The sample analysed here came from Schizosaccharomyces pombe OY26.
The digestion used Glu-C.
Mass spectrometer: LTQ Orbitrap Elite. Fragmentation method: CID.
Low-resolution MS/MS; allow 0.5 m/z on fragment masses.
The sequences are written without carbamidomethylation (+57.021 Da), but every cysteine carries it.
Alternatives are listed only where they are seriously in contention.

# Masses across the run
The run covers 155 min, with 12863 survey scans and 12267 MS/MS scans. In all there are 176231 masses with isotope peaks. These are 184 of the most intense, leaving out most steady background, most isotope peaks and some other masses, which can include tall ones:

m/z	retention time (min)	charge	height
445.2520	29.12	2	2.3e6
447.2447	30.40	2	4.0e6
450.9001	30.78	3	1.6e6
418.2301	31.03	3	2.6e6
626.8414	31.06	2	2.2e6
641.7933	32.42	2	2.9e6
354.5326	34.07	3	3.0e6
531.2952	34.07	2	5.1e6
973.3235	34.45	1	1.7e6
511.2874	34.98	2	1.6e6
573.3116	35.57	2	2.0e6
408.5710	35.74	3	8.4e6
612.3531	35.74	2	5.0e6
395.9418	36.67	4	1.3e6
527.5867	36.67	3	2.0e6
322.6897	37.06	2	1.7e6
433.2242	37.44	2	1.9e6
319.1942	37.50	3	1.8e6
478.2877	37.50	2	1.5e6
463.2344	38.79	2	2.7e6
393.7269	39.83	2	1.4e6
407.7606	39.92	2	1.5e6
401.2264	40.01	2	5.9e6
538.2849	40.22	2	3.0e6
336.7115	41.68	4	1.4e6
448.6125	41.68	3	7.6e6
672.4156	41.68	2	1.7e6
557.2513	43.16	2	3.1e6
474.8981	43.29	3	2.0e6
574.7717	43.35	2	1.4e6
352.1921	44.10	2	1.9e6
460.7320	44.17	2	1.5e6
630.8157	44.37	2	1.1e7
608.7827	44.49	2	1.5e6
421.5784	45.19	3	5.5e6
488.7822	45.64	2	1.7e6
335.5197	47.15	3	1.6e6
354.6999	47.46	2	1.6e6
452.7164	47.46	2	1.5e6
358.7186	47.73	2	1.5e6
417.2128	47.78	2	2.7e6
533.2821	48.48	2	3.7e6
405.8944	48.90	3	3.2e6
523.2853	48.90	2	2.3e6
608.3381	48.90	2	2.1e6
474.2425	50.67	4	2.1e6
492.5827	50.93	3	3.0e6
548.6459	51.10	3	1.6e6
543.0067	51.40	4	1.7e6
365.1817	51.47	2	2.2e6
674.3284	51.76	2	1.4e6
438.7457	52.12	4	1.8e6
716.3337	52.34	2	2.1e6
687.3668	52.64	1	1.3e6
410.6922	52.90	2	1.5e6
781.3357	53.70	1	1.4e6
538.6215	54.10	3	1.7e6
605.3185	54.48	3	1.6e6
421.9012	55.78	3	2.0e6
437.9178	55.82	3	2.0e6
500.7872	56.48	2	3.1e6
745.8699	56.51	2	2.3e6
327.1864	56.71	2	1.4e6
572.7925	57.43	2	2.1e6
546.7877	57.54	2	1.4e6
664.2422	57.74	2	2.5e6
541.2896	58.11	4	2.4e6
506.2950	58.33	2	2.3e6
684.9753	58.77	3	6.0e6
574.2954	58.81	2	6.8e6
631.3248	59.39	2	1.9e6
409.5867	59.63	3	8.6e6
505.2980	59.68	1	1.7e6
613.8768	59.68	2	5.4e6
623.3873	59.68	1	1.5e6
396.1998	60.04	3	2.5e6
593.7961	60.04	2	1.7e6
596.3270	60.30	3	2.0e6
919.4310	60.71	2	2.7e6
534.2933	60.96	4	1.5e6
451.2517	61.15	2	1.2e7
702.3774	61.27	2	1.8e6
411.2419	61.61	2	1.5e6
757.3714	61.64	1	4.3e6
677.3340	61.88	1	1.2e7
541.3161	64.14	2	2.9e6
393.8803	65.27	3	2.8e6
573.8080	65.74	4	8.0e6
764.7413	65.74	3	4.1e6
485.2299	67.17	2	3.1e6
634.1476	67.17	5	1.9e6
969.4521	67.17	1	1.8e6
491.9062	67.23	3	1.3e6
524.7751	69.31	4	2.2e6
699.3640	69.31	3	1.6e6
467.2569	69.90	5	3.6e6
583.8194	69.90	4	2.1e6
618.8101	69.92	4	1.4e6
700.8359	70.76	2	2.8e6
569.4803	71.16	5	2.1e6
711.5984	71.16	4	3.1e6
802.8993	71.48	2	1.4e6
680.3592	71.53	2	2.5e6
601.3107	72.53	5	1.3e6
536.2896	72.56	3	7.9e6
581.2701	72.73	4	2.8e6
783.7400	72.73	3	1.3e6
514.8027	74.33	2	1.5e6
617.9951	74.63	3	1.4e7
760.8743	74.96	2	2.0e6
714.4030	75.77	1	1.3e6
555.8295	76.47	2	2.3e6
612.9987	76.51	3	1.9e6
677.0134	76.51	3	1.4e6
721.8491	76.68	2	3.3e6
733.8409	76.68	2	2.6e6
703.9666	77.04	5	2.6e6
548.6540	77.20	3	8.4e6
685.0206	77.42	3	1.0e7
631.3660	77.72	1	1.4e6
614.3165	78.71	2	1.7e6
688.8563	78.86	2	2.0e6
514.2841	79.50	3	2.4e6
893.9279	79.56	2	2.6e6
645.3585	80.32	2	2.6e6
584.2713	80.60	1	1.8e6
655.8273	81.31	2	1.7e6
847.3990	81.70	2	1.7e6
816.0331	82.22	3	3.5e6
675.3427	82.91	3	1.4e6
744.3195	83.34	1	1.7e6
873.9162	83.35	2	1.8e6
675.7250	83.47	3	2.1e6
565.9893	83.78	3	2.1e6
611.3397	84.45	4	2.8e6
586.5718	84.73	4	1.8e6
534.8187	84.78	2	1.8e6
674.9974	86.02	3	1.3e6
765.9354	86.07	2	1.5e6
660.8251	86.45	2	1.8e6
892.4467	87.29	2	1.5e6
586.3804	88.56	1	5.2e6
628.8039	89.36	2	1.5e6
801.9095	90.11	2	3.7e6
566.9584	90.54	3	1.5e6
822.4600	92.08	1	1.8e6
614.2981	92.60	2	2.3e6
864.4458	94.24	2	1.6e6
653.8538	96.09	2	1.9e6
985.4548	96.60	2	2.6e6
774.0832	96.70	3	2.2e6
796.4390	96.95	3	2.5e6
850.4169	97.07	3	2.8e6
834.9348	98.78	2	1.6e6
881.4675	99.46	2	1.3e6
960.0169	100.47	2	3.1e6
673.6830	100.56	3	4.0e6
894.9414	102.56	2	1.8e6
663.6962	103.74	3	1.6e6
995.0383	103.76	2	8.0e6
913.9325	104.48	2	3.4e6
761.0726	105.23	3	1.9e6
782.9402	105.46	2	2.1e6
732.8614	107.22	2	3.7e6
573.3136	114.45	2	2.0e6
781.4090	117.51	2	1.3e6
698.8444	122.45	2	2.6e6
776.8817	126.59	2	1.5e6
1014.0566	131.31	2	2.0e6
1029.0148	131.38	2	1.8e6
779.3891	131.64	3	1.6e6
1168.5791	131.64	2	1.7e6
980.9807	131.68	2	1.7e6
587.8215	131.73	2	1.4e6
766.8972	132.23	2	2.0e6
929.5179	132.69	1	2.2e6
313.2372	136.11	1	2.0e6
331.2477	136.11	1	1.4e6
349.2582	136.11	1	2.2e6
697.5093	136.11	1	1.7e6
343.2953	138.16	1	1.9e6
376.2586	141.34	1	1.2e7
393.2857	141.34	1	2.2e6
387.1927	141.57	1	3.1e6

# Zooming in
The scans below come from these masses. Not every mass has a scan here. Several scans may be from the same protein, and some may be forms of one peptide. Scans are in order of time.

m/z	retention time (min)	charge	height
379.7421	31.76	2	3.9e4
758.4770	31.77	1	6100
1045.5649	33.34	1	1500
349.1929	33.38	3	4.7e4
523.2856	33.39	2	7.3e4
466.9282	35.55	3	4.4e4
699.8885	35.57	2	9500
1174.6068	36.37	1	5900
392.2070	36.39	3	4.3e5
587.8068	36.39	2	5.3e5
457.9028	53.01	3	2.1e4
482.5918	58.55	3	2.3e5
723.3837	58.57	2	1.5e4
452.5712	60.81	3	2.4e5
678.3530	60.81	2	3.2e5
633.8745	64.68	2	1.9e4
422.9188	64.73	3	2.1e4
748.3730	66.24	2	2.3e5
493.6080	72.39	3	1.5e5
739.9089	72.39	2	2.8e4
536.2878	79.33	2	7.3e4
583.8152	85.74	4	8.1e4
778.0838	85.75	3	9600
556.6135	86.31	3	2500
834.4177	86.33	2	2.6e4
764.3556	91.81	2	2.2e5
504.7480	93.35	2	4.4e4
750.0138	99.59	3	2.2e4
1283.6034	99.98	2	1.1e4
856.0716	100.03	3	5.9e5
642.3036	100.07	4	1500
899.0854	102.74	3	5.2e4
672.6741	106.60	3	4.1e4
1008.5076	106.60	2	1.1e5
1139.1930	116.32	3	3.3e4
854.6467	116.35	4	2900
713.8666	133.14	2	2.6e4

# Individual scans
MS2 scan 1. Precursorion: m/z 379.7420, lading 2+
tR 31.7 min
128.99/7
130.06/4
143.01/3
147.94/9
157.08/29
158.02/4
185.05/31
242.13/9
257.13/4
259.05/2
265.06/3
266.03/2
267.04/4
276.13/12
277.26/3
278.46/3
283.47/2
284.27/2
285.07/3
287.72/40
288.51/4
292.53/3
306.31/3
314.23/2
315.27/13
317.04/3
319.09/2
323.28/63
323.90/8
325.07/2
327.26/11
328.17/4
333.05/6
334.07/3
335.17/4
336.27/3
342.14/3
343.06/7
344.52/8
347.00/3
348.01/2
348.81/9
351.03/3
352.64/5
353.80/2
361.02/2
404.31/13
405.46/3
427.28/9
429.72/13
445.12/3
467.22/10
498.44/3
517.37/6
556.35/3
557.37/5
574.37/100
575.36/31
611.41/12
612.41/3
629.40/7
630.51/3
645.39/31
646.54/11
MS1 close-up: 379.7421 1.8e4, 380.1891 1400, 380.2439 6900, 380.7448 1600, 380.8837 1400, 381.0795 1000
Fragment matches: 147.94 y_1, 157.08 a_2, 185.05 b_2, 242.13 b_3, 276.13 y_2, 287.72 y_5++, 323.28 y_6++, 327.26 a_4, 404.31 y_3, 405.46 y_3 13C, 517.37 y_4, 556.35 y_5-H2O, 574.37 y_5, 575.36 y_5 13C, 611.41 b_6, 612.41 b_6 13C, 645.39 y_6, 646.54 y_6 13C
Ranked matches:
- LAGIKKE, 0.99
From: Heat shock protein homolog pss1 (pss1, O59838)

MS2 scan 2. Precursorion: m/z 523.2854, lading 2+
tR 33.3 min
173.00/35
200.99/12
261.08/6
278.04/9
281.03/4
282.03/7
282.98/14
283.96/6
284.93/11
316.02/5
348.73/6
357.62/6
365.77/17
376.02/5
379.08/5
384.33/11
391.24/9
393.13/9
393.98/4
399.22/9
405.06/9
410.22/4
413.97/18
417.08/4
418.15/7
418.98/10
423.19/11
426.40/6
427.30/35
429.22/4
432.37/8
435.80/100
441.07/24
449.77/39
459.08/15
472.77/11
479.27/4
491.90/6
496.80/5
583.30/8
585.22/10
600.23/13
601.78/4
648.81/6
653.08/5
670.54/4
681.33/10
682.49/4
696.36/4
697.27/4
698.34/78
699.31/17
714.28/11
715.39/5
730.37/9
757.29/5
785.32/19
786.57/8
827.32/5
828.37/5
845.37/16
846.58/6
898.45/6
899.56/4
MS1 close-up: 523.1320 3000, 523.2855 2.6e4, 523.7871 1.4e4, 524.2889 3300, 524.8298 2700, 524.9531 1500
Fragment matches: 173.00 a_2, 200.99 b_2, 261.08 y_2, 316.02 b_3, 365.77 y_6++, 393.13 b_7++, 423.19 y_7++, 449.77 b_8++, 472.77 y_8++, 583.30 b_5-NH3, 600.23 b_5, 696.36 b_6-H2O, 714.28 b_6, 715.39 b_6 13C, 730.37 y_6, 757.29 a_7, 785.32 b_7, 827.32 y_7-H2O, 845.37 y_7, 898.45 b_8, 899.56 b_8 13C
Ranked matches:
- TVDRKNALE, 0.99
From: Heat shock protein homolog pss1 (pss1, O59838)

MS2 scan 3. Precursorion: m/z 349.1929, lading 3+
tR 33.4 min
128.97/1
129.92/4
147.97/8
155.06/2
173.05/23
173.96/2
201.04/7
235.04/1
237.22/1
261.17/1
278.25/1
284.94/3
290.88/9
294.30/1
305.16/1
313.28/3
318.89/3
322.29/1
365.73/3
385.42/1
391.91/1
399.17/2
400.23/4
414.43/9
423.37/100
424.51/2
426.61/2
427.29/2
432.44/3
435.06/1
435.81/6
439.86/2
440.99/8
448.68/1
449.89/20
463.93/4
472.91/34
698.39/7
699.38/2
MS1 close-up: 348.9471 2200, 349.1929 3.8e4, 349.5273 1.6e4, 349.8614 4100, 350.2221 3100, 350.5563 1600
Same neutral mass as scan 2, at another charge and at about the same time. Shared peaks include that scan's b_2, b_8++, y_6++, y_7++ and y_8++.
Fragment matches: 129.92 y_1-H2O, 147.97 y_1, 173.05 a_2, 201.04 b_2, 365.73 y_6++, 414.43 y_7-H2O++, 423.37 y_7++, 440.99 b_8-H2O++, 449.89 b_8++, 463.93 y_8-H2O++, 472.91 y_8++
Ranked matches:
- TVDRKNALE, 0.99
From: Heat shock protein homolog pss1 (pss1, O59838)

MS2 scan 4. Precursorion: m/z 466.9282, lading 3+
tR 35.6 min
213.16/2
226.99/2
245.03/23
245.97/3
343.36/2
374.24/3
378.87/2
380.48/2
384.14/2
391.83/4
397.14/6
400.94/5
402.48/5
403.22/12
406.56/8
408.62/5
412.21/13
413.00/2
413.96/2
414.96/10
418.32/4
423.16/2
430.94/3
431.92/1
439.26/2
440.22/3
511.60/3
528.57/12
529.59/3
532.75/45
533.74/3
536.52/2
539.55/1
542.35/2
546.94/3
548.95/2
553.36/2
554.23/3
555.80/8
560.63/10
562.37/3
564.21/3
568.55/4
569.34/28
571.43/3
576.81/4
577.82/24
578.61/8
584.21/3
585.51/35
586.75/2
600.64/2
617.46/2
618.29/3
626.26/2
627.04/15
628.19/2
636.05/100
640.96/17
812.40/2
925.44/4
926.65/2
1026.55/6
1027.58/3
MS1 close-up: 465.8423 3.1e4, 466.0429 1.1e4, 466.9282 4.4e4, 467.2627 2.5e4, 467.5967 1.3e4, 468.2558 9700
Fragment matches: 245.03 y_2, 412.21 y_4-H2O or b_11-H2O+++, 414.96 y_7++, 439.26 b_4-NH3, 528.57 y_9++, 554.23 b_5-NH3, 571.43 b_5, 577.82 b_10++, 585.51 y_10++, 636.05 y_11++, 925.44 y_8-H2O
Ranked matches:
- KTLIDRKNNAPE, 0.99
From: Histidine biosynthesis bifunctional protein his7 (his7, O59667)

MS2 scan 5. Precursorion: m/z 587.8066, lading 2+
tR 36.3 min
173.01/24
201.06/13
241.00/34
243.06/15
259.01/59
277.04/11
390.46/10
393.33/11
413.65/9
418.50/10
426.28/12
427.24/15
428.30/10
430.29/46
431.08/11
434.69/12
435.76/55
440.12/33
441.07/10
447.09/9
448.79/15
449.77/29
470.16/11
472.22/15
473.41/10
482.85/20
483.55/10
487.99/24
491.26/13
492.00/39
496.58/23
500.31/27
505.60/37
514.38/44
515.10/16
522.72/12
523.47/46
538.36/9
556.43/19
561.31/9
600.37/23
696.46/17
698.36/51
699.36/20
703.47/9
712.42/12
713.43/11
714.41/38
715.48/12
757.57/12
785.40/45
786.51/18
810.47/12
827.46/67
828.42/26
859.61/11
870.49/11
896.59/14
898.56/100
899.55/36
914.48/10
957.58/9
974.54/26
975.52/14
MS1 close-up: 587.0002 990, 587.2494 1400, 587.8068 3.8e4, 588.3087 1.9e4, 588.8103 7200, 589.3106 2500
Relative to scan 3, the neutral mass is about 129.04 Da heavier. Shared peaks include scan 3's b_2. Moved by the same mass, divided by the ion's charge: scan 3's b_8++ to 514.38 (b_9++ here), y_1 to 277.04 (y_2 here), y_6++ to 430.29 (y_7++ here), y_7++ to 487.99 (y_8++ here).
Fragment matches: 201.06 b_2, 277.04 y_2, 430.29 y_7++, 472.22 b_4, 487.99 y_8++, 514.38 b_9++, 600.37 b_5, 696.46 b_6-H2O, 703.47 y_6, 714.41 b_6, 715.48 b_6 13C, 785.40 b_7, 786.51 b_7 13C, 859.61 y_7, 898.56 b_8, 899.55 b_8 13C, 974.54 y_8, 975.52 y_8 13C
Ranked matches:
- TVDRKNALEE, 0.99
From: Heat shock protein homolog pss1 (pss1, O59838)

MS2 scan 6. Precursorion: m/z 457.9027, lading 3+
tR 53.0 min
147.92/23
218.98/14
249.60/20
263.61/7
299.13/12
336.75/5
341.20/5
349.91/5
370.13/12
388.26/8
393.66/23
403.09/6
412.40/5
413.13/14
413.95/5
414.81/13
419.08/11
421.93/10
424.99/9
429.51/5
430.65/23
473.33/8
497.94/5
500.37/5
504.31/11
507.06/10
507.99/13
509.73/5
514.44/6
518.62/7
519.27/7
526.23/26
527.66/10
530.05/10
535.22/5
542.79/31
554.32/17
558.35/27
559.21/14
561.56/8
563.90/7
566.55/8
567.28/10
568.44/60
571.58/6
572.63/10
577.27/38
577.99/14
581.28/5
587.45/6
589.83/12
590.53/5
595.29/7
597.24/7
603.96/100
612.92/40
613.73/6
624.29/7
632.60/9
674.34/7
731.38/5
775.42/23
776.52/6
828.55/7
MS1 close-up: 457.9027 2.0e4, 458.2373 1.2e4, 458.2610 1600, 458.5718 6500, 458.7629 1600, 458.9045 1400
Fragment matches: 147.92 y_1, 218.98 y_2, 263.61 b_4++, 299.13 b_5++, 388.26 y_7++, 413.13 b_3, 413.95 b_3 13C, 526.23 b_4, 527.66 b_9++, 568.44 b_10-H2O++, 577.27 b_10++, 597.24 b_5, 603.96 b_11-H2O++, 612.92 b_11++, 674.34 y_6, 775.42 y_7, 776.52 y_7 13C
Ranked matches:
- HQM(+15.99)IATDKLVAE, 0.98
From: Heat shock protein homolog pss1 (pss1, O59838)

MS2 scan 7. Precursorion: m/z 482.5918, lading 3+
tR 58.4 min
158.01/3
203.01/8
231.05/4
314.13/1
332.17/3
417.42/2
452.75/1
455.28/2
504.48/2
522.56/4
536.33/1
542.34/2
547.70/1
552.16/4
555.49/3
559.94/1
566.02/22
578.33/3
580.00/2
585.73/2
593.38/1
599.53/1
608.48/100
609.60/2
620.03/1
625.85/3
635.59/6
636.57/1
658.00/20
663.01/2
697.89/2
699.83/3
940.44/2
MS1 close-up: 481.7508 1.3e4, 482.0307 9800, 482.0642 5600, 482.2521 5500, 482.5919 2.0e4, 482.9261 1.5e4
Fragment matches: 203.01 a_2, 231.05 b_2, 580.00 y_10++, 585.73 b_11++, 608.48 y_11++, 658.00 y_12++, 940.44 b_9-H2O
Ranked matches:
- MVGGCTRVPIVKE, 0.90
From: Heat shock protein homolog pss1 (pss1, O59838)

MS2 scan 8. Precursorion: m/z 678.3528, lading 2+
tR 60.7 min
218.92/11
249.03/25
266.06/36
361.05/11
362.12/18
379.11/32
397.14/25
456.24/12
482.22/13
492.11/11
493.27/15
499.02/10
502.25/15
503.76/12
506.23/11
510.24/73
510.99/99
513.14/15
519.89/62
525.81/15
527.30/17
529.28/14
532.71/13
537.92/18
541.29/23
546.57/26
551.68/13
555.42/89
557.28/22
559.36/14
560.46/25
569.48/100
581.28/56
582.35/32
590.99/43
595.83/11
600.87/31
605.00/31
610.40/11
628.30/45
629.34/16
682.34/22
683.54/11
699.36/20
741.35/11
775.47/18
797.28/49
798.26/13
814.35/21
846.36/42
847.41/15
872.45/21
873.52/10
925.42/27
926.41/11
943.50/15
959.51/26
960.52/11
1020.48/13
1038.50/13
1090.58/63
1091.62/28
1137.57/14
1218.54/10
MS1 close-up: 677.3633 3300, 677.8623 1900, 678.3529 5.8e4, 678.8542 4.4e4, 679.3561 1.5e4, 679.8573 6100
Compared with scan 6, the neutral mass is about 16.00 Da lighter. Shared peaks include scan 6's y_7. Moved by the same mass, divided by the ion's charge: that scan's b_3 to 397.14, b_4 to 510.24, b_5 to 581.28, b_9++ to 519.89, b_10++ to 569.48.
Fragment matches: 249.03 b_2-NH3, 266.06 b_2, 379.11 b_3-H2O, 397.14 b_3, 482.22 a_4, 492.11 b_4-H2O, 493.27 b_4-NH3, 510.24 b_4, 519.89 b_9++, 541.29 y_5-H2O, 559.36 y_5, 569.48 b_10++, 581.28 b_5, 605.00 b_11++, 682.34 b_6, 775.47 y_7, 797.28 b_7, 798.26 b_7 13C, 846.36 y_8, 847.41 y_8 13C, 925.42 b_8, 926.41 b_8 13C, 959.51 y_9, 960.52 y_9 13C, 1020.48 b_9-H2O, 1038.50 b_9, 1090.58 y_10, 1091.62 y_10 13C, 1137.57 b_10, 1218.54 y_11
Ranked matches:
- HQMIATDKLVAE, 0.99
From: Heat shock protein homolog pss1 (pss1, O59838)

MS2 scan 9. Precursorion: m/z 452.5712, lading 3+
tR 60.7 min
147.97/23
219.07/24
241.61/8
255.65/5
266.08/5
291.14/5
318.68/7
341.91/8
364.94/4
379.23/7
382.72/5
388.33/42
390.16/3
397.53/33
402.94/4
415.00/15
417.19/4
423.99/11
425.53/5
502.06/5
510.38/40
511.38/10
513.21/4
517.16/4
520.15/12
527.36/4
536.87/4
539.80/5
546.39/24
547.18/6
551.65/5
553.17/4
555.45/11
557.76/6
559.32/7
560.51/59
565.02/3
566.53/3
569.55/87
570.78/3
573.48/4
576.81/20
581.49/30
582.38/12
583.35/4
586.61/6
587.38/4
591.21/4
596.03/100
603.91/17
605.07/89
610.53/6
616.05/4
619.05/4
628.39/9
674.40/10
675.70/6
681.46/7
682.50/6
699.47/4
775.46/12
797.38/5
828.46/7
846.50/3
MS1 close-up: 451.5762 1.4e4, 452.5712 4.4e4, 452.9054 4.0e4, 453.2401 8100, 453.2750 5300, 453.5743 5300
Same neutral mass as scan 8, at another charge and at about the same time. Shared peaks include scan 8's b_5, b_7, b_9++, b_10++, b_11++, y_5, y_7 and y_8.
Fragment matches: 147.97 y_1, 219.07 y_2, 266.08 b_2, 388.33 y_7++, 415.00 y_8-H2O++, 423.99 y_8++, 510.38 b_4, 511.38 b_4 13C, 520.15 b_9++, 559.32 y_5, 560.51 b_10-H2O++, 569.55 b_10++, 581.49 b_5, 582.38 b_5 13C, 596.03 b_11-H2O++, 605.07 b_11++, 674.40 y_6, 775.46 y_7, 797.38 b_7, 846.50 y_8
Ranked matches:
- HQMIATDKLVAE, 0.99
From: Heat shock protein homolog pss1 (pss1, O59838)

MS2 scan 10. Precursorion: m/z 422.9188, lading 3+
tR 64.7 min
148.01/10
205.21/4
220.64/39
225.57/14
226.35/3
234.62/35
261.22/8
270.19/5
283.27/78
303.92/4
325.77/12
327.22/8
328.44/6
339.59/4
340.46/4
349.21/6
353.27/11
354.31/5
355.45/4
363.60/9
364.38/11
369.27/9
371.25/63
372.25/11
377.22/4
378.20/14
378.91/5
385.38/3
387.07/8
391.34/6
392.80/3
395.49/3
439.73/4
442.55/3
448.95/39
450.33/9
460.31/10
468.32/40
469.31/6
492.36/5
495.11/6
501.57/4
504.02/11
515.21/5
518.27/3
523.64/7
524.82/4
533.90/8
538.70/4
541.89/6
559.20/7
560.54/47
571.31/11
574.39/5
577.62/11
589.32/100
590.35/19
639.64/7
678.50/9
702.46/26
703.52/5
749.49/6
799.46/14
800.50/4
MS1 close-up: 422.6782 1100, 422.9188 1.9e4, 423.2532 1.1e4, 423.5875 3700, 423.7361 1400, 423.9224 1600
Fragment matches: 148.01 y_1, 234.62 b_4++, 261.22 y_2, 270.19 b_2, 283.27 b_5++, 353.27 b_3-H2O, 371.25 b_3, 372.25 b_3 13C, 448.95 y_8++, 450.33 b_4-H2O, 460.31 y_4, 468.32 b_4 or b_8++, 504.02 b_9++, 560.54 b_10++, 571.31 y_5-H2O, 589.32 y_5, 590.35 y_5 13C, 678.50 b_6, 702.46 y_6, 703.52 y_6 13C, 799.46 y_7, 800.50 y_7 13C
Ranked matches:
- RLTPPIEKALE, 0.99
From: Heat shock protein homolog pss1 (pss1, O59838)

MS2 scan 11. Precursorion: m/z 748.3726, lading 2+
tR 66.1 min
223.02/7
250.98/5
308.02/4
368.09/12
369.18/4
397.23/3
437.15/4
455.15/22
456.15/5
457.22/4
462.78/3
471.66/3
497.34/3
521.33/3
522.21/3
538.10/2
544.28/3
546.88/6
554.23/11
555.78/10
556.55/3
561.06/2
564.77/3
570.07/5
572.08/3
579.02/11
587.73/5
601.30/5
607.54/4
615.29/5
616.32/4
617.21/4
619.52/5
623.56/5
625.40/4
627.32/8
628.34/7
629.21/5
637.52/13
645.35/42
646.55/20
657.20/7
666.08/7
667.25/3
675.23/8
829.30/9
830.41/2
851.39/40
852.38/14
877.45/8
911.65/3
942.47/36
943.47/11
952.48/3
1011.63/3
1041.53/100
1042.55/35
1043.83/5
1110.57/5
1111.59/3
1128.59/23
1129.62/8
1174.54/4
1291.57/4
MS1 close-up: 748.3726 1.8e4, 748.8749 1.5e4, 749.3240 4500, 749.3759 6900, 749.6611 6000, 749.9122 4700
Fragment matches: 368.09 y_3, 369.18 y_3 13C, 437.15 y_4-H2O, 455.15 y_4, 456.15 y_4 13C, 457.22 b_4, 544.28 b_5, 554.23 y_5, 555.78 b_11-H2O++, 627.32 b_6-H2O, 637.52 b_12-H2O++, 645.35 b_6, 829.30 b_8, 830.41 b_8 13C, 851.39 y_8, 852.38 y_8 13C, 942.47 b_9, 943.47 b_9 13C, 952.48 y_9, 1041.53 b_10, 1042.55 b_10 13C, 1110.57 b_11-H2O, 1128.59 b_11, 1129.62 b_11 13C
Ranked matches:
- VSNRSTPSLVSYGE, 0.99
From: Heat shock protein homolog pss1 (pss1, O59838)

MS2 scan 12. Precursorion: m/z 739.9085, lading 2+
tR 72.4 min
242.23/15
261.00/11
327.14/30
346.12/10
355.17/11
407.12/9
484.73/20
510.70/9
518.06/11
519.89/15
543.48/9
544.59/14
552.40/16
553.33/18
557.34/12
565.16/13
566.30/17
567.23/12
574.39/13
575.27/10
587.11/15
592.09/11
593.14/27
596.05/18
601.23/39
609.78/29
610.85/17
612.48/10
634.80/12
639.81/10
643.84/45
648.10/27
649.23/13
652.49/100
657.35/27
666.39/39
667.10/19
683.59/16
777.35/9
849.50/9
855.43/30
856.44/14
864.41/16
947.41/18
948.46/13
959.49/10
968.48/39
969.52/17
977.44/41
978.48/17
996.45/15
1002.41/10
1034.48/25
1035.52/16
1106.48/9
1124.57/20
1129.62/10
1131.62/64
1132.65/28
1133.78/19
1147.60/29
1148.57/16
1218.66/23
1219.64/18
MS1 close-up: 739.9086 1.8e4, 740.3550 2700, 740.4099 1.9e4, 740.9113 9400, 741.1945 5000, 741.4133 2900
Relative to scan 1, the neutral mass is about 720.33 Da heavier. Recurring here: that scan's b_3. Shifted by that mass, divided by the ion's charge: scan 1's y_2 to 996.45 (y_8 here), y_3 to 1124.57 (y_9 here), y_6++ to 683.59 (y_12++ here).
Fragment matches: 242.23 b_3, 261.00 y_2, 327.14 a_4, 355.17 b_4, 666.39 b_12++, 683.59 y_12++, 855.43 b_8, 856.44 b_8 13C, 968.48 b_9, 969.52 b_9 13C, 996.45 y_8, 1124.57 y_9, 1131.62 b_10, 1132.65 b_10 13C, 1218.66 b_11
Ranked matches:
- LAGIKKEDLYSIE, 0.99
From: Heat shock protein homolog pss1 (pss1, O59838)

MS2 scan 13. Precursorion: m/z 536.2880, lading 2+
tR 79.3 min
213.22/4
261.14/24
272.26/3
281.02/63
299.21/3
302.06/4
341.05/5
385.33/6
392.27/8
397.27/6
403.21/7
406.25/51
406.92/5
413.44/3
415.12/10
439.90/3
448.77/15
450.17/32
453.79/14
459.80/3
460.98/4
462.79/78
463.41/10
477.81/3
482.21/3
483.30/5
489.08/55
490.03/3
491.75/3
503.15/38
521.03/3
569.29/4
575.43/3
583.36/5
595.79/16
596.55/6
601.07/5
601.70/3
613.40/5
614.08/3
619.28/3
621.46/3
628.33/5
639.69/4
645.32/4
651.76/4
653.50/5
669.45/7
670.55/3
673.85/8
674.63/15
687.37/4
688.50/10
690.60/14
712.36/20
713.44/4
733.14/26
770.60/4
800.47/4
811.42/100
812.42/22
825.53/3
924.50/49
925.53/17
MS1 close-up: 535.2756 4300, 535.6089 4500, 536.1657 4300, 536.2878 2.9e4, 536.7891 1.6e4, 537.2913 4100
Fragment matches: 261.14 y_2, 272.26 b_2, 385.33 b_3, 406.25 b_7++, 462.79 b_8++, 482.21 b_4, 489.08 y_4, 490.03 y_4 13C, 583.36 b_5, 687.37 y_6, 712.36 b_6, 713.44 b_6 13C, 800.47 y_7, 811.42 b_7, 812.42 b_7 13C, 924.50 b_8, 925.53 b_8 13C
Ranked matches:
- DRLPTEVLE, 0.99
From: Heat shock protein homolog pss1 (pss1, O59838)

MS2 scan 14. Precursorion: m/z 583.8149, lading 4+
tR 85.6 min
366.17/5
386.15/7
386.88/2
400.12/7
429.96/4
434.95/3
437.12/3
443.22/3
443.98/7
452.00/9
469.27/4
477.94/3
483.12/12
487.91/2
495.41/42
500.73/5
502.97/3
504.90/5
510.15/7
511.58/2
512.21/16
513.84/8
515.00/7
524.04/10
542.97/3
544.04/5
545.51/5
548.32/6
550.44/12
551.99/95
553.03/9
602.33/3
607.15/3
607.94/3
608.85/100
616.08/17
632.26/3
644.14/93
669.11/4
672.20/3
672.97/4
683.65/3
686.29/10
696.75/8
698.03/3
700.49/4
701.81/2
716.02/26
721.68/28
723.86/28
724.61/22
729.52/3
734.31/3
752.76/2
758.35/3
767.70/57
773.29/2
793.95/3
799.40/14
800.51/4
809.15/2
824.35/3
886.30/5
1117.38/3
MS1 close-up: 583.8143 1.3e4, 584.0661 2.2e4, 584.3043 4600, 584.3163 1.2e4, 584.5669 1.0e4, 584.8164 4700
Fragment matches: 452.00 y_7++, 483.12 y_12+++, 495.41 y_8++, 512.21 y_13+++, 524.04 b_10++, 550.44 b_11-H2O++, 551.99 y_9++, 608.85 y_10++, 616.08 b_12++, 644.14 y_11++, 686.29 b_7, 716.02 b_14++, 721.68 y_19+++, 723.86 y_12++, 767.70 y_13++, 799.40 b_8, 800.51 b_8 13C, 1117.38 b_11
Ranked matches:
- AVARGCALSCAILSPVFRVRE, 0.99
From: Heat shock protein homolog pss1 (pss1, O59838)

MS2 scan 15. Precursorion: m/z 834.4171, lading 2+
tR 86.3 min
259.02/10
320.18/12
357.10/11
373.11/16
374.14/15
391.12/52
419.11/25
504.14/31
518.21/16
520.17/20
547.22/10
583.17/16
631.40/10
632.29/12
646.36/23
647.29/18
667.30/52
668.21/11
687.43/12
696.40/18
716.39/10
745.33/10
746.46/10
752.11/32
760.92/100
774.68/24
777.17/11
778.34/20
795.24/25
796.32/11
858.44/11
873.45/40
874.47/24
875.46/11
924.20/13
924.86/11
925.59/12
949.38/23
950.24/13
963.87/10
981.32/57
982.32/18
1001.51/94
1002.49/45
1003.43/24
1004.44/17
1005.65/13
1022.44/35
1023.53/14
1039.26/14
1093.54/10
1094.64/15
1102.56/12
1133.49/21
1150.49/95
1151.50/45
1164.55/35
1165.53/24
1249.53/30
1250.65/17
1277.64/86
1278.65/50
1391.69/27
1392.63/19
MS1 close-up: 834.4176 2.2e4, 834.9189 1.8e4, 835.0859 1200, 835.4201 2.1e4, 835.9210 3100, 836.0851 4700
Fragment matches: 259.02 y_2-H2O, 373.11 y_3-H2O, 391.12 y_3, 419.11 b_4, 504.14 y_4, 518.21 b_5, 547.22 a_6 or y_9++, 646.36 b_7, 667.30 y_5, 668.21 y_5 13C, 760.92 b_14++, 778.34 y_6-NH3, 795.24 y_6, 796.32 y_6 13C, 873.45 b_9, 874.47 b_9 13C, 1001.51 b_10, 1002.49 b_10 13C, 1022.44 y_8, 1023.53 y_8 13C, 1093.54 y_9, 1133.49 y_10-NH3, 1150.49 y_10, 1151.50 y_10 13C, 1164.55 b_11, 1165.53 b_11 13C, 1249.53 y_11, 1250.65 y_11 13C, 1277.64 b_12, 1278.65 b_12 13C, 1391.69 b_13, 1392.63 b_13 13C
Ranked matches:
- VDGFVGAKVQYLNEE, 0.99
From: Heat shock protein homolog pss1 (pss1, O59838)

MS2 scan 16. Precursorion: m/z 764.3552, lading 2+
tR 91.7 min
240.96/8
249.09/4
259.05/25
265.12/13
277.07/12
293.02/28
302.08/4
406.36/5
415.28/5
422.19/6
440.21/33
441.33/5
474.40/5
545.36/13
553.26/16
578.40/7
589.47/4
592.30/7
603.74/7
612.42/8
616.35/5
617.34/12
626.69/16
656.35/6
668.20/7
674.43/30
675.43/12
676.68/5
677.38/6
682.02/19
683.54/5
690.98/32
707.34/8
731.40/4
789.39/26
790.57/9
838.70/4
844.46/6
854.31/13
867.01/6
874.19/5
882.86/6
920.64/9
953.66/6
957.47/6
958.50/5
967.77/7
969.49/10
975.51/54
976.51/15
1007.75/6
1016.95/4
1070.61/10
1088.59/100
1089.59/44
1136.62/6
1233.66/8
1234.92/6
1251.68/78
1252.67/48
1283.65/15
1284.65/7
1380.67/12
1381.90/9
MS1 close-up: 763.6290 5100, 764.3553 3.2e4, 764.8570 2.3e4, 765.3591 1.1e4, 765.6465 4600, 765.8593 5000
Fragment matches: 259.05 y_2-H2O, 277.07 y_2, 422.19 y_3-H2O, 440.21 y_3, 441.33 y_3 13C, 474.40 b_4, 545.36 b_5, 553.26 y_4, 656.35 b_6-H2O, 674.43 b_6, 675.43 b_6 13C, 682.02 b_11-H2O++, 690.98 b_11++, 789.39 b_7, 790.57 b_7 13C, 854.31 y_6, 957.47 b_8-H2O, 975.51 b_8, 976.51 b_8 13C, 1070.61 b_9-H2O, 1088.59 b_9, 1089.59 b_9 13C, 1233.66 b_10-H2O, 1251.68 b_10, 1252.67 b_10 13C, 1283.65 y_10, 1284.65 y_10 13C, 1380.67 b_11
Ranked matches:
- MLTKAEDWLYEE, 0.99
From: Heat shock protein homolog pss1 (pss1, O59838)

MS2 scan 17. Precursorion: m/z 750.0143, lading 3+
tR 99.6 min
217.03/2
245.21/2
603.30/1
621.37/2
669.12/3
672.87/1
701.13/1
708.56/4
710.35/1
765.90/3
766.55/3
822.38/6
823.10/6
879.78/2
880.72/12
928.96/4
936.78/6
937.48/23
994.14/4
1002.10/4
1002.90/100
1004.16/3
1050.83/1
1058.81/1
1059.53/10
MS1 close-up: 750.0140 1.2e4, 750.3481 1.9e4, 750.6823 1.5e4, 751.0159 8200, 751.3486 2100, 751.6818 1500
Fragment matches: 217.03 a_2, 245.21 b_2, 708.56 y_12++, 765.90 y_13++, 822.38 y_14++, 936.78 y_16++, 1002.90 y_17++
Ranked matches:
- MIMNDIDASSFIKRSDFEE, 0.90
From: Heat shock protein homolog pss1 (pss1, O59838)

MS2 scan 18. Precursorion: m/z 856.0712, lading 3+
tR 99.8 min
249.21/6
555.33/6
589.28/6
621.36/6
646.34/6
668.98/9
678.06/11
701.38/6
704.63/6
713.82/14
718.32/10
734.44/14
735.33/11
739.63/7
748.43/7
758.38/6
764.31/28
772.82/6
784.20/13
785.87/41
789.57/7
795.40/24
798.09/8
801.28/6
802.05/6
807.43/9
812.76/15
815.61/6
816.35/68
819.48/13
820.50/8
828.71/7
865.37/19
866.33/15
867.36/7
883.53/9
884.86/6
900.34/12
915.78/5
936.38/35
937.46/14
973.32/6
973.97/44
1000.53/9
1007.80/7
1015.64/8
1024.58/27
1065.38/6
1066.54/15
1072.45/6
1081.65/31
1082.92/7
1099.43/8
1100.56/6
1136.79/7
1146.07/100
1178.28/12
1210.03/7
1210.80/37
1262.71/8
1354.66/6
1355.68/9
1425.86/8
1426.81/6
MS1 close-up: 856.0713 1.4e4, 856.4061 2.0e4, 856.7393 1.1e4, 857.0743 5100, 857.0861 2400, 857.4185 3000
Fragment matches: 249.21 a_2, 555.33 b_4, 621.36 y_5, 668.98 b_11-H2O++, 678.06 b_11++, 734.44 b_12++, 764.31 y_19+++ or b_19+++, 795.40 b_6-NH3, 816.35 b_13++, 865.37 y_7, 883.53 b_7, 900.34 b_15++, 936.38 y_8, 937.46 y_8 13C, 973.97 b_16++, 1099.43 y_9, 1100.56 y_9 13C, 1210.03 b_20++, 1354.66 b_11
Ranked matches:
- YIYDTRAKLDDIYAPFTNEEE, 0.99
From: Heat shock protein homolog pss1 (pss1, O59838)

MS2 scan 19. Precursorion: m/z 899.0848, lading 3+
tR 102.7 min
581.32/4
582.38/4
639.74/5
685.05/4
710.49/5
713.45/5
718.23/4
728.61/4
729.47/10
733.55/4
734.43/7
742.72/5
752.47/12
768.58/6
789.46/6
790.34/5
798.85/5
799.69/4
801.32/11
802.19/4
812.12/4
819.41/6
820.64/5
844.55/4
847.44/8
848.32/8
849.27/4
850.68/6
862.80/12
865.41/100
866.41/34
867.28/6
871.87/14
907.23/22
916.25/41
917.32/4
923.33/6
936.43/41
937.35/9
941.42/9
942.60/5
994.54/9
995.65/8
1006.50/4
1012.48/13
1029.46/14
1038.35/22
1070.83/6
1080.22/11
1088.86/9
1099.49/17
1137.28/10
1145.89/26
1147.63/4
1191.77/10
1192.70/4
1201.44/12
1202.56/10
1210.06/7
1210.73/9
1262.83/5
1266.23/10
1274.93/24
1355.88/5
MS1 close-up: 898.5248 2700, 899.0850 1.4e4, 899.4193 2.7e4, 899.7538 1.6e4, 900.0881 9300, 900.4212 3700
Relative to scan 18, this peptide measures about 129.04 Da heavier. Recurring here: scan 18's y_7, y_8 and y_9. Shifted by that mass, divided by the ion's charge: that scan's b_7 to 1012.48 (b_8 here), b_16++ to 1038.35 (b_17++ here).
Fragment matches: 685.05 b_11++, 847.44 y_7-H2O, 865.41 y_7, 866.41 y_7 13C, 907.23 b_15-H2O++, 916.25 b_15++, 936.43 y_8, 937.35 y_8 13C, 941.42 b_7, 942.60 b_7 13C, 994.54 b_8-H2O, 1006.50 y_17++, 1012.48 b_8, 1038.35 b_17++, 1088.86 b_18++, 1099.49 y_9, 1145.89 y_19++ or b_19++, 1210.06 b_20++, 1274.93 b_21++ or y_21-H2O++
Ranked matches:
- EYIYDTRAKLDDIYAPFTNEEE, 0.99
From: Heat shock protein homolog pss1 (pss1, O59838)

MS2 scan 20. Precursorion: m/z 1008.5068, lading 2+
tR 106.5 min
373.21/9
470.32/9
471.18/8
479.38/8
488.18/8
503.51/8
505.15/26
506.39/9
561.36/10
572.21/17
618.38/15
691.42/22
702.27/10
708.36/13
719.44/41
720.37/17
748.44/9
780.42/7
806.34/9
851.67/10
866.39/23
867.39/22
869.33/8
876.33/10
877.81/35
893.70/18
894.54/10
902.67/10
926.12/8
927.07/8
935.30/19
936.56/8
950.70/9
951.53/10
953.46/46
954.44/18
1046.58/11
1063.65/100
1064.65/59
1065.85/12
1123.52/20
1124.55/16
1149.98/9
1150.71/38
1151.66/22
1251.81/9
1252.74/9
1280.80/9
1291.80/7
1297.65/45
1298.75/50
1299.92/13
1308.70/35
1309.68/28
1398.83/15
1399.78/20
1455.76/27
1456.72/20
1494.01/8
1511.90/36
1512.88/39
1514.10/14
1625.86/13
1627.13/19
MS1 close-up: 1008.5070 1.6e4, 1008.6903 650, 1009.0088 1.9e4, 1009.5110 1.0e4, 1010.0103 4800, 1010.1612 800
Fragment matches: 373.21 y_3-H2O, 488.18 y_4-NH3, 505.15 y_4, 561.36 b_5, 618.38 y_5, 691.42 b_6-NH3, 702.27 y_6-NH3, 708.36 b_6, 719.44 y_6, 720.37 y_6 13C, 748.44 b_7-NH3, 866.39 y_7, 877.81 b_16++, 893.70 y_16-H2O++ or b_8, 902.67 y_16++, 953.46 y_8, 954.44 y_8 13C, 1046.58 b_10-NH3, 1063.65 b_10, 1064.65 b_10 13C, 1123.52 y_10, 1124.55 y_10 13C, 1150.71 b_11, 1151.66 b_11 13C, 1251.81 y_11, 1252.74 y_11 13C, 1280.80 b_12-NH3, 1291.80 y_12-NH3, 1297.65 b_12, 1308.70 y_12, 1309.68 y_12 13C, 1398.83 b_13, 1455.76 y_13, 1456.72 y_13 13C, 1511.90 b_14, 1512.88 b_14 13C, 1625.86 b_15
Ranked matches:
- VIANYFGKGLSFTLNQDE, 0.99
From: Heat shock protein homolog pss1 (pss1, O59838)

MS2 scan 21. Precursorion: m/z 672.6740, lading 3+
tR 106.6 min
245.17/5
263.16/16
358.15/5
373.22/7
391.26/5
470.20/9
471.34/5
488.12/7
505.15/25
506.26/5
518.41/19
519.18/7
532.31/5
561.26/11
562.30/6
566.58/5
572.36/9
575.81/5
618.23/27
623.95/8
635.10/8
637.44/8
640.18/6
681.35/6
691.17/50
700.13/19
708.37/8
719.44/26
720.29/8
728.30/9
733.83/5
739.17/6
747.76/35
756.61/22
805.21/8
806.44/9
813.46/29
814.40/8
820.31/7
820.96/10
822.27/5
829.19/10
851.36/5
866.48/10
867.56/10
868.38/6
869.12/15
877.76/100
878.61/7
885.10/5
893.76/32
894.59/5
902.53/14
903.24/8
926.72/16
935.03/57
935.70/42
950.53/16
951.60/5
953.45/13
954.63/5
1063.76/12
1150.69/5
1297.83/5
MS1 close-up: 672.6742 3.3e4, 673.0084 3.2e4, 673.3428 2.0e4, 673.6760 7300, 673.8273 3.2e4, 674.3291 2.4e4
The same neutral mass as scan 20, in a different charge state and at about the same time. Shared peaks include that scan's b_12, b_16++, y_4, y_5, y_6, y_7, y_8 and y_16++.
Fragment matches: 245.17 y_2-H2O, 263.16 y_2, 373.22 y_3-H2O, 391.26 y_3, 488.12 y_4-NH3, 505.15 y_4, 506.26 y_4 13C, 532.31 b_10++, 561.26 b_5, 575.81 b_11++, 618.23 y_5, 691.17 b_13-H2O++, 700.13 b_13++, 708.37 b_6, 719.44 y_6, 720.29 y_6 13C, 728.30 y_13++, 747.76 b_14-H2O++, 756.61 b_14++, 813.46 b_15++, 866.48 y_7, 877.76 b_16++, 893.76 b_8 or y_16-H2O++, 902.53 y_16++, 935.03 b_17++, 950.53 b_9, 951.60 b_9 13C, 953.45 y_8, 954.63 y_8 13C, 1063.76 b_10, 1150.69 b_11, 1297.83 b_12
Ranked matches:
- VIANYFGKGLSFTLNQDE, 0.99
From: Heat shock protein homolog pss1 (pss1, O59838)

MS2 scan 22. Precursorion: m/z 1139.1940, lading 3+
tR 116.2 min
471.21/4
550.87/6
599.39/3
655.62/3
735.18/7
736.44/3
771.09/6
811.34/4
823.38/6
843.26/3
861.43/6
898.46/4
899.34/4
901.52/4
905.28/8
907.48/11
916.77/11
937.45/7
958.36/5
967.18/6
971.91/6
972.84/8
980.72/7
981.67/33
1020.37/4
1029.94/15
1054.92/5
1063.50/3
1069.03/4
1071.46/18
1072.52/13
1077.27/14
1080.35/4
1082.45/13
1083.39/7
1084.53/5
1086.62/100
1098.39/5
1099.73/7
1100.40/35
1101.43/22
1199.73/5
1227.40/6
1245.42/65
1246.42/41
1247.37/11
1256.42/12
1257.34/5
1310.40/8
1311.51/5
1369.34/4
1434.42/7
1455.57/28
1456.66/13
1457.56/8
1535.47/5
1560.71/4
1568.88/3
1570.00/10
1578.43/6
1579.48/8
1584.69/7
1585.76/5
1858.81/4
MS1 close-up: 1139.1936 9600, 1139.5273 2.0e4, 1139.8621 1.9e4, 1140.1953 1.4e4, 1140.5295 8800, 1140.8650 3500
Fragment matches: 550.87 b_9++, 599.39 b_10++, 735.18 b_6, 823.38 b_14++, 905.28 y_8, 907.48 b_15-H2O++, 916.77 b_15++, 937.45 b_8, 971.91 b_16-H2O++, 1020.37 b_17-H2O++, 1029.94 b_17++, 1077.27 b_18-H2O++, 1082.45 b_9-H2O, 1083.39 b_9-H2O 13C, 1100.40 b_9, 1101.43 b_9 13C, 1227.40 y_11-H2O, 1245.42 y_11, 1246.42 y_11 13C, 1256.42 b_21++, 1455.57 y_13, 1456.66 y_13 13C, 1584.69 y_14, 1585.76 y_14 13C
Ranked matches:
- FHVHDVTTYPITFSWEPIPENPEEDSSLE, 0.90
From: Heat shock protein homolog pss1 (pss1, O59838)

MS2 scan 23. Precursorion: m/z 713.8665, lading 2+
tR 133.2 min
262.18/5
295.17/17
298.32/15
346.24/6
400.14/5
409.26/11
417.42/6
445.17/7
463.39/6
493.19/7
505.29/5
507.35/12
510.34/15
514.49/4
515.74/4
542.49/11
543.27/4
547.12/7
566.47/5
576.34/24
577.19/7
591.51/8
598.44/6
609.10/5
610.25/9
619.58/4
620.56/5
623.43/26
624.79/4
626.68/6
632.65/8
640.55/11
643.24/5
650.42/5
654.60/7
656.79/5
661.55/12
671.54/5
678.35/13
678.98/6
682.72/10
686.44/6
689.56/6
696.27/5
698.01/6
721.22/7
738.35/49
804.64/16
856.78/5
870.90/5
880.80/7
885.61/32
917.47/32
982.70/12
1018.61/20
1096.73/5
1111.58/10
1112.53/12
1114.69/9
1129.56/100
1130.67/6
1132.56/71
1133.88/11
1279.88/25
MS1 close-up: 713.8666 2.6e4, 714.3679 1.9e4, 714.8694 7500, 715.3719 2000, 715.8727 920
Fragment matches: 295.17 y_2, 298.32 b_3, 409.26 y_3, 493.19 y_4-NH3, 510.34 y_4, 514.49 a_5, 542.49 b_5, 623.43 y_5, 661.55 a_6, 671.54 b_6-H2O, 689.56 b_6, 738.35 y_6, 804.64 b_7, 885.61 y_7, 917.47 b_8, 1018.61 b_9, 1111.58 y_9-H2O, 1112.53 y_9-NH3, 1114.69 b_10-H2O, 1129.56 y_9, 1130.67 y_9 13C, 1132.56 b_10, 1279.88 b_11
Ranked matches:
- ALLPFFDLTNFE, 0.99
From: Histidine biosynthesis bifunctional protein his7 (his7, O59667)

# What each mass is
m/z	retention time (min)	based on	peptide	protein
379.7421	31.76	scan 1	LAGIKKE	pss1
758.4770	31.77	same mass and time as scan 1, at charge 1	LAGIKKE	pss1
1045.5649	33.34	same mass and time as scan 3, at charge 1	TVDRKNALE	pss1
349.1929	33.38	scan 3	TVDRKNALE	pss1
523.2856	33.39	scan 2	TVDRKNALE	pss1
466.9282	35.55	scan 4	KTLIDRKNNAPE	his7
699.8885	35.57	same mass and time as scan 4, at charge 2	KTLIDRKNNAPE	his7
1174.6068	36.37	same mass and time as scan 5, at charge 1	TVDRKNALEE	pss1
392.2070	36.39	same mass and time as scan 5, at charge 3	TVDRKNALEE	pss1
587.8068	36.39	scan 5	TVDRKNALEE	pss1
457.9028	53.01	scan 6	HQM(+15.99)IATDKLVAE	pss1
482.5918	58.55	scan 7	MVGGCTRVPIVKE	pss1
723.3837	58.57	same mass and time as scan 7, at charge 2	MVGGCTRVPIVKE	pss1
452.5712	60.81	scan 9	HQMIATDKLVAE	pss1
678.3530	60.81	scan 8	HQMIATDKLVAE	pss1
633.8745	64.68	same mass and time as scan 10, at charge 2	RLTPPIEKALE	pss1
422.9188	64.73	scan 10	RLTPPIEKALE	pss1
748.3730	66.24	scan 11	VSNRSTPSLVSYGE	pss1
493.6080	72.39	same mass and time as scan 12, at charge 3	LAGIKKEDLYSIE	pss1
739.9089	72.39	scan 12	LAGIKKEDLYSIE	pss1
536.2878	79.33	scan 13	DRLPTEVLE	pss1
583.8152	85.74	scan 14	AVARGCALSCAILSPVFRVRE	pss1
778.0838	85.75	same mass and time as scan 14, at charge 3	AVARGCALSCAILSPVFRVRE	pss1
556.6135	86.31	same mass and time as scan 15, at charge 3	VDGFVGAKVQYLNEE	pss1
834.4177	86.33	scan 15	VDGFVGAKVQYLNEE	pss1
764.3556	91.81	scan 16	MLTKAEDWLYEE	pss1
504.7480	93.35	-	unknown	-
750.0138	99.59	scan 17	MIMNDIDASSFIKRSDFEE	pss1
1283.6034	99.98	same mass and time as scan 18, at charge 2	YIYDTRAKLDDIYAPFTNEEE	pss1
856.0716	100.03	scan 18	YIYDTRAKLDDIYAPFTNEEE	pss1
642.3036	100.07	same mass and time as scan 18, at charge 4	YIYDTRAKLDDIYAPFTNEEE	pss1
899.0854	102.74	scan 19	EYIYDTRAKLDDIYAPFTNEEE	pss1
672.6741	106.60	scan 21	VIANYFGKGLSFTLNQDE	pss1
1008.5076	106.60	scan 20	VIANYFGKGLSFTLNQDE	pss1
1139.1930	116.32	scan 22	FHVHDVTTYPITFSWEPIPENPEEDSSLE	pss1
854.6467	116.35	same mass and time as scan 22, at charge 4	FHVHDVTTYPITFSWEPIPENPEEDSSLE	pss1
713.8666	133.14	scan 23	ALLPFFDLTNFE	his7

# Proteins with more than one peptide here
- Scans 1, 2, 3, 5, 6, 7, 8, 9, 10, 11, 12, 13, 14, 15, 16, 17, 18, 19, 20, 21 and 22: 17 peptides of Heat shock protein homolog pss1 (pss1, O59838). These scans cover residues 34-47, 99-113, 292-310, 318-422, 549-557, 564-606 and 613-624 of its 720 residues.
- Scans 4 and 23: 2 peptides of Histidine biosynthesis bifunctional protein his7 (his7, O59667). These scans cover residues 2-13 and 308-319 of its 417 residues.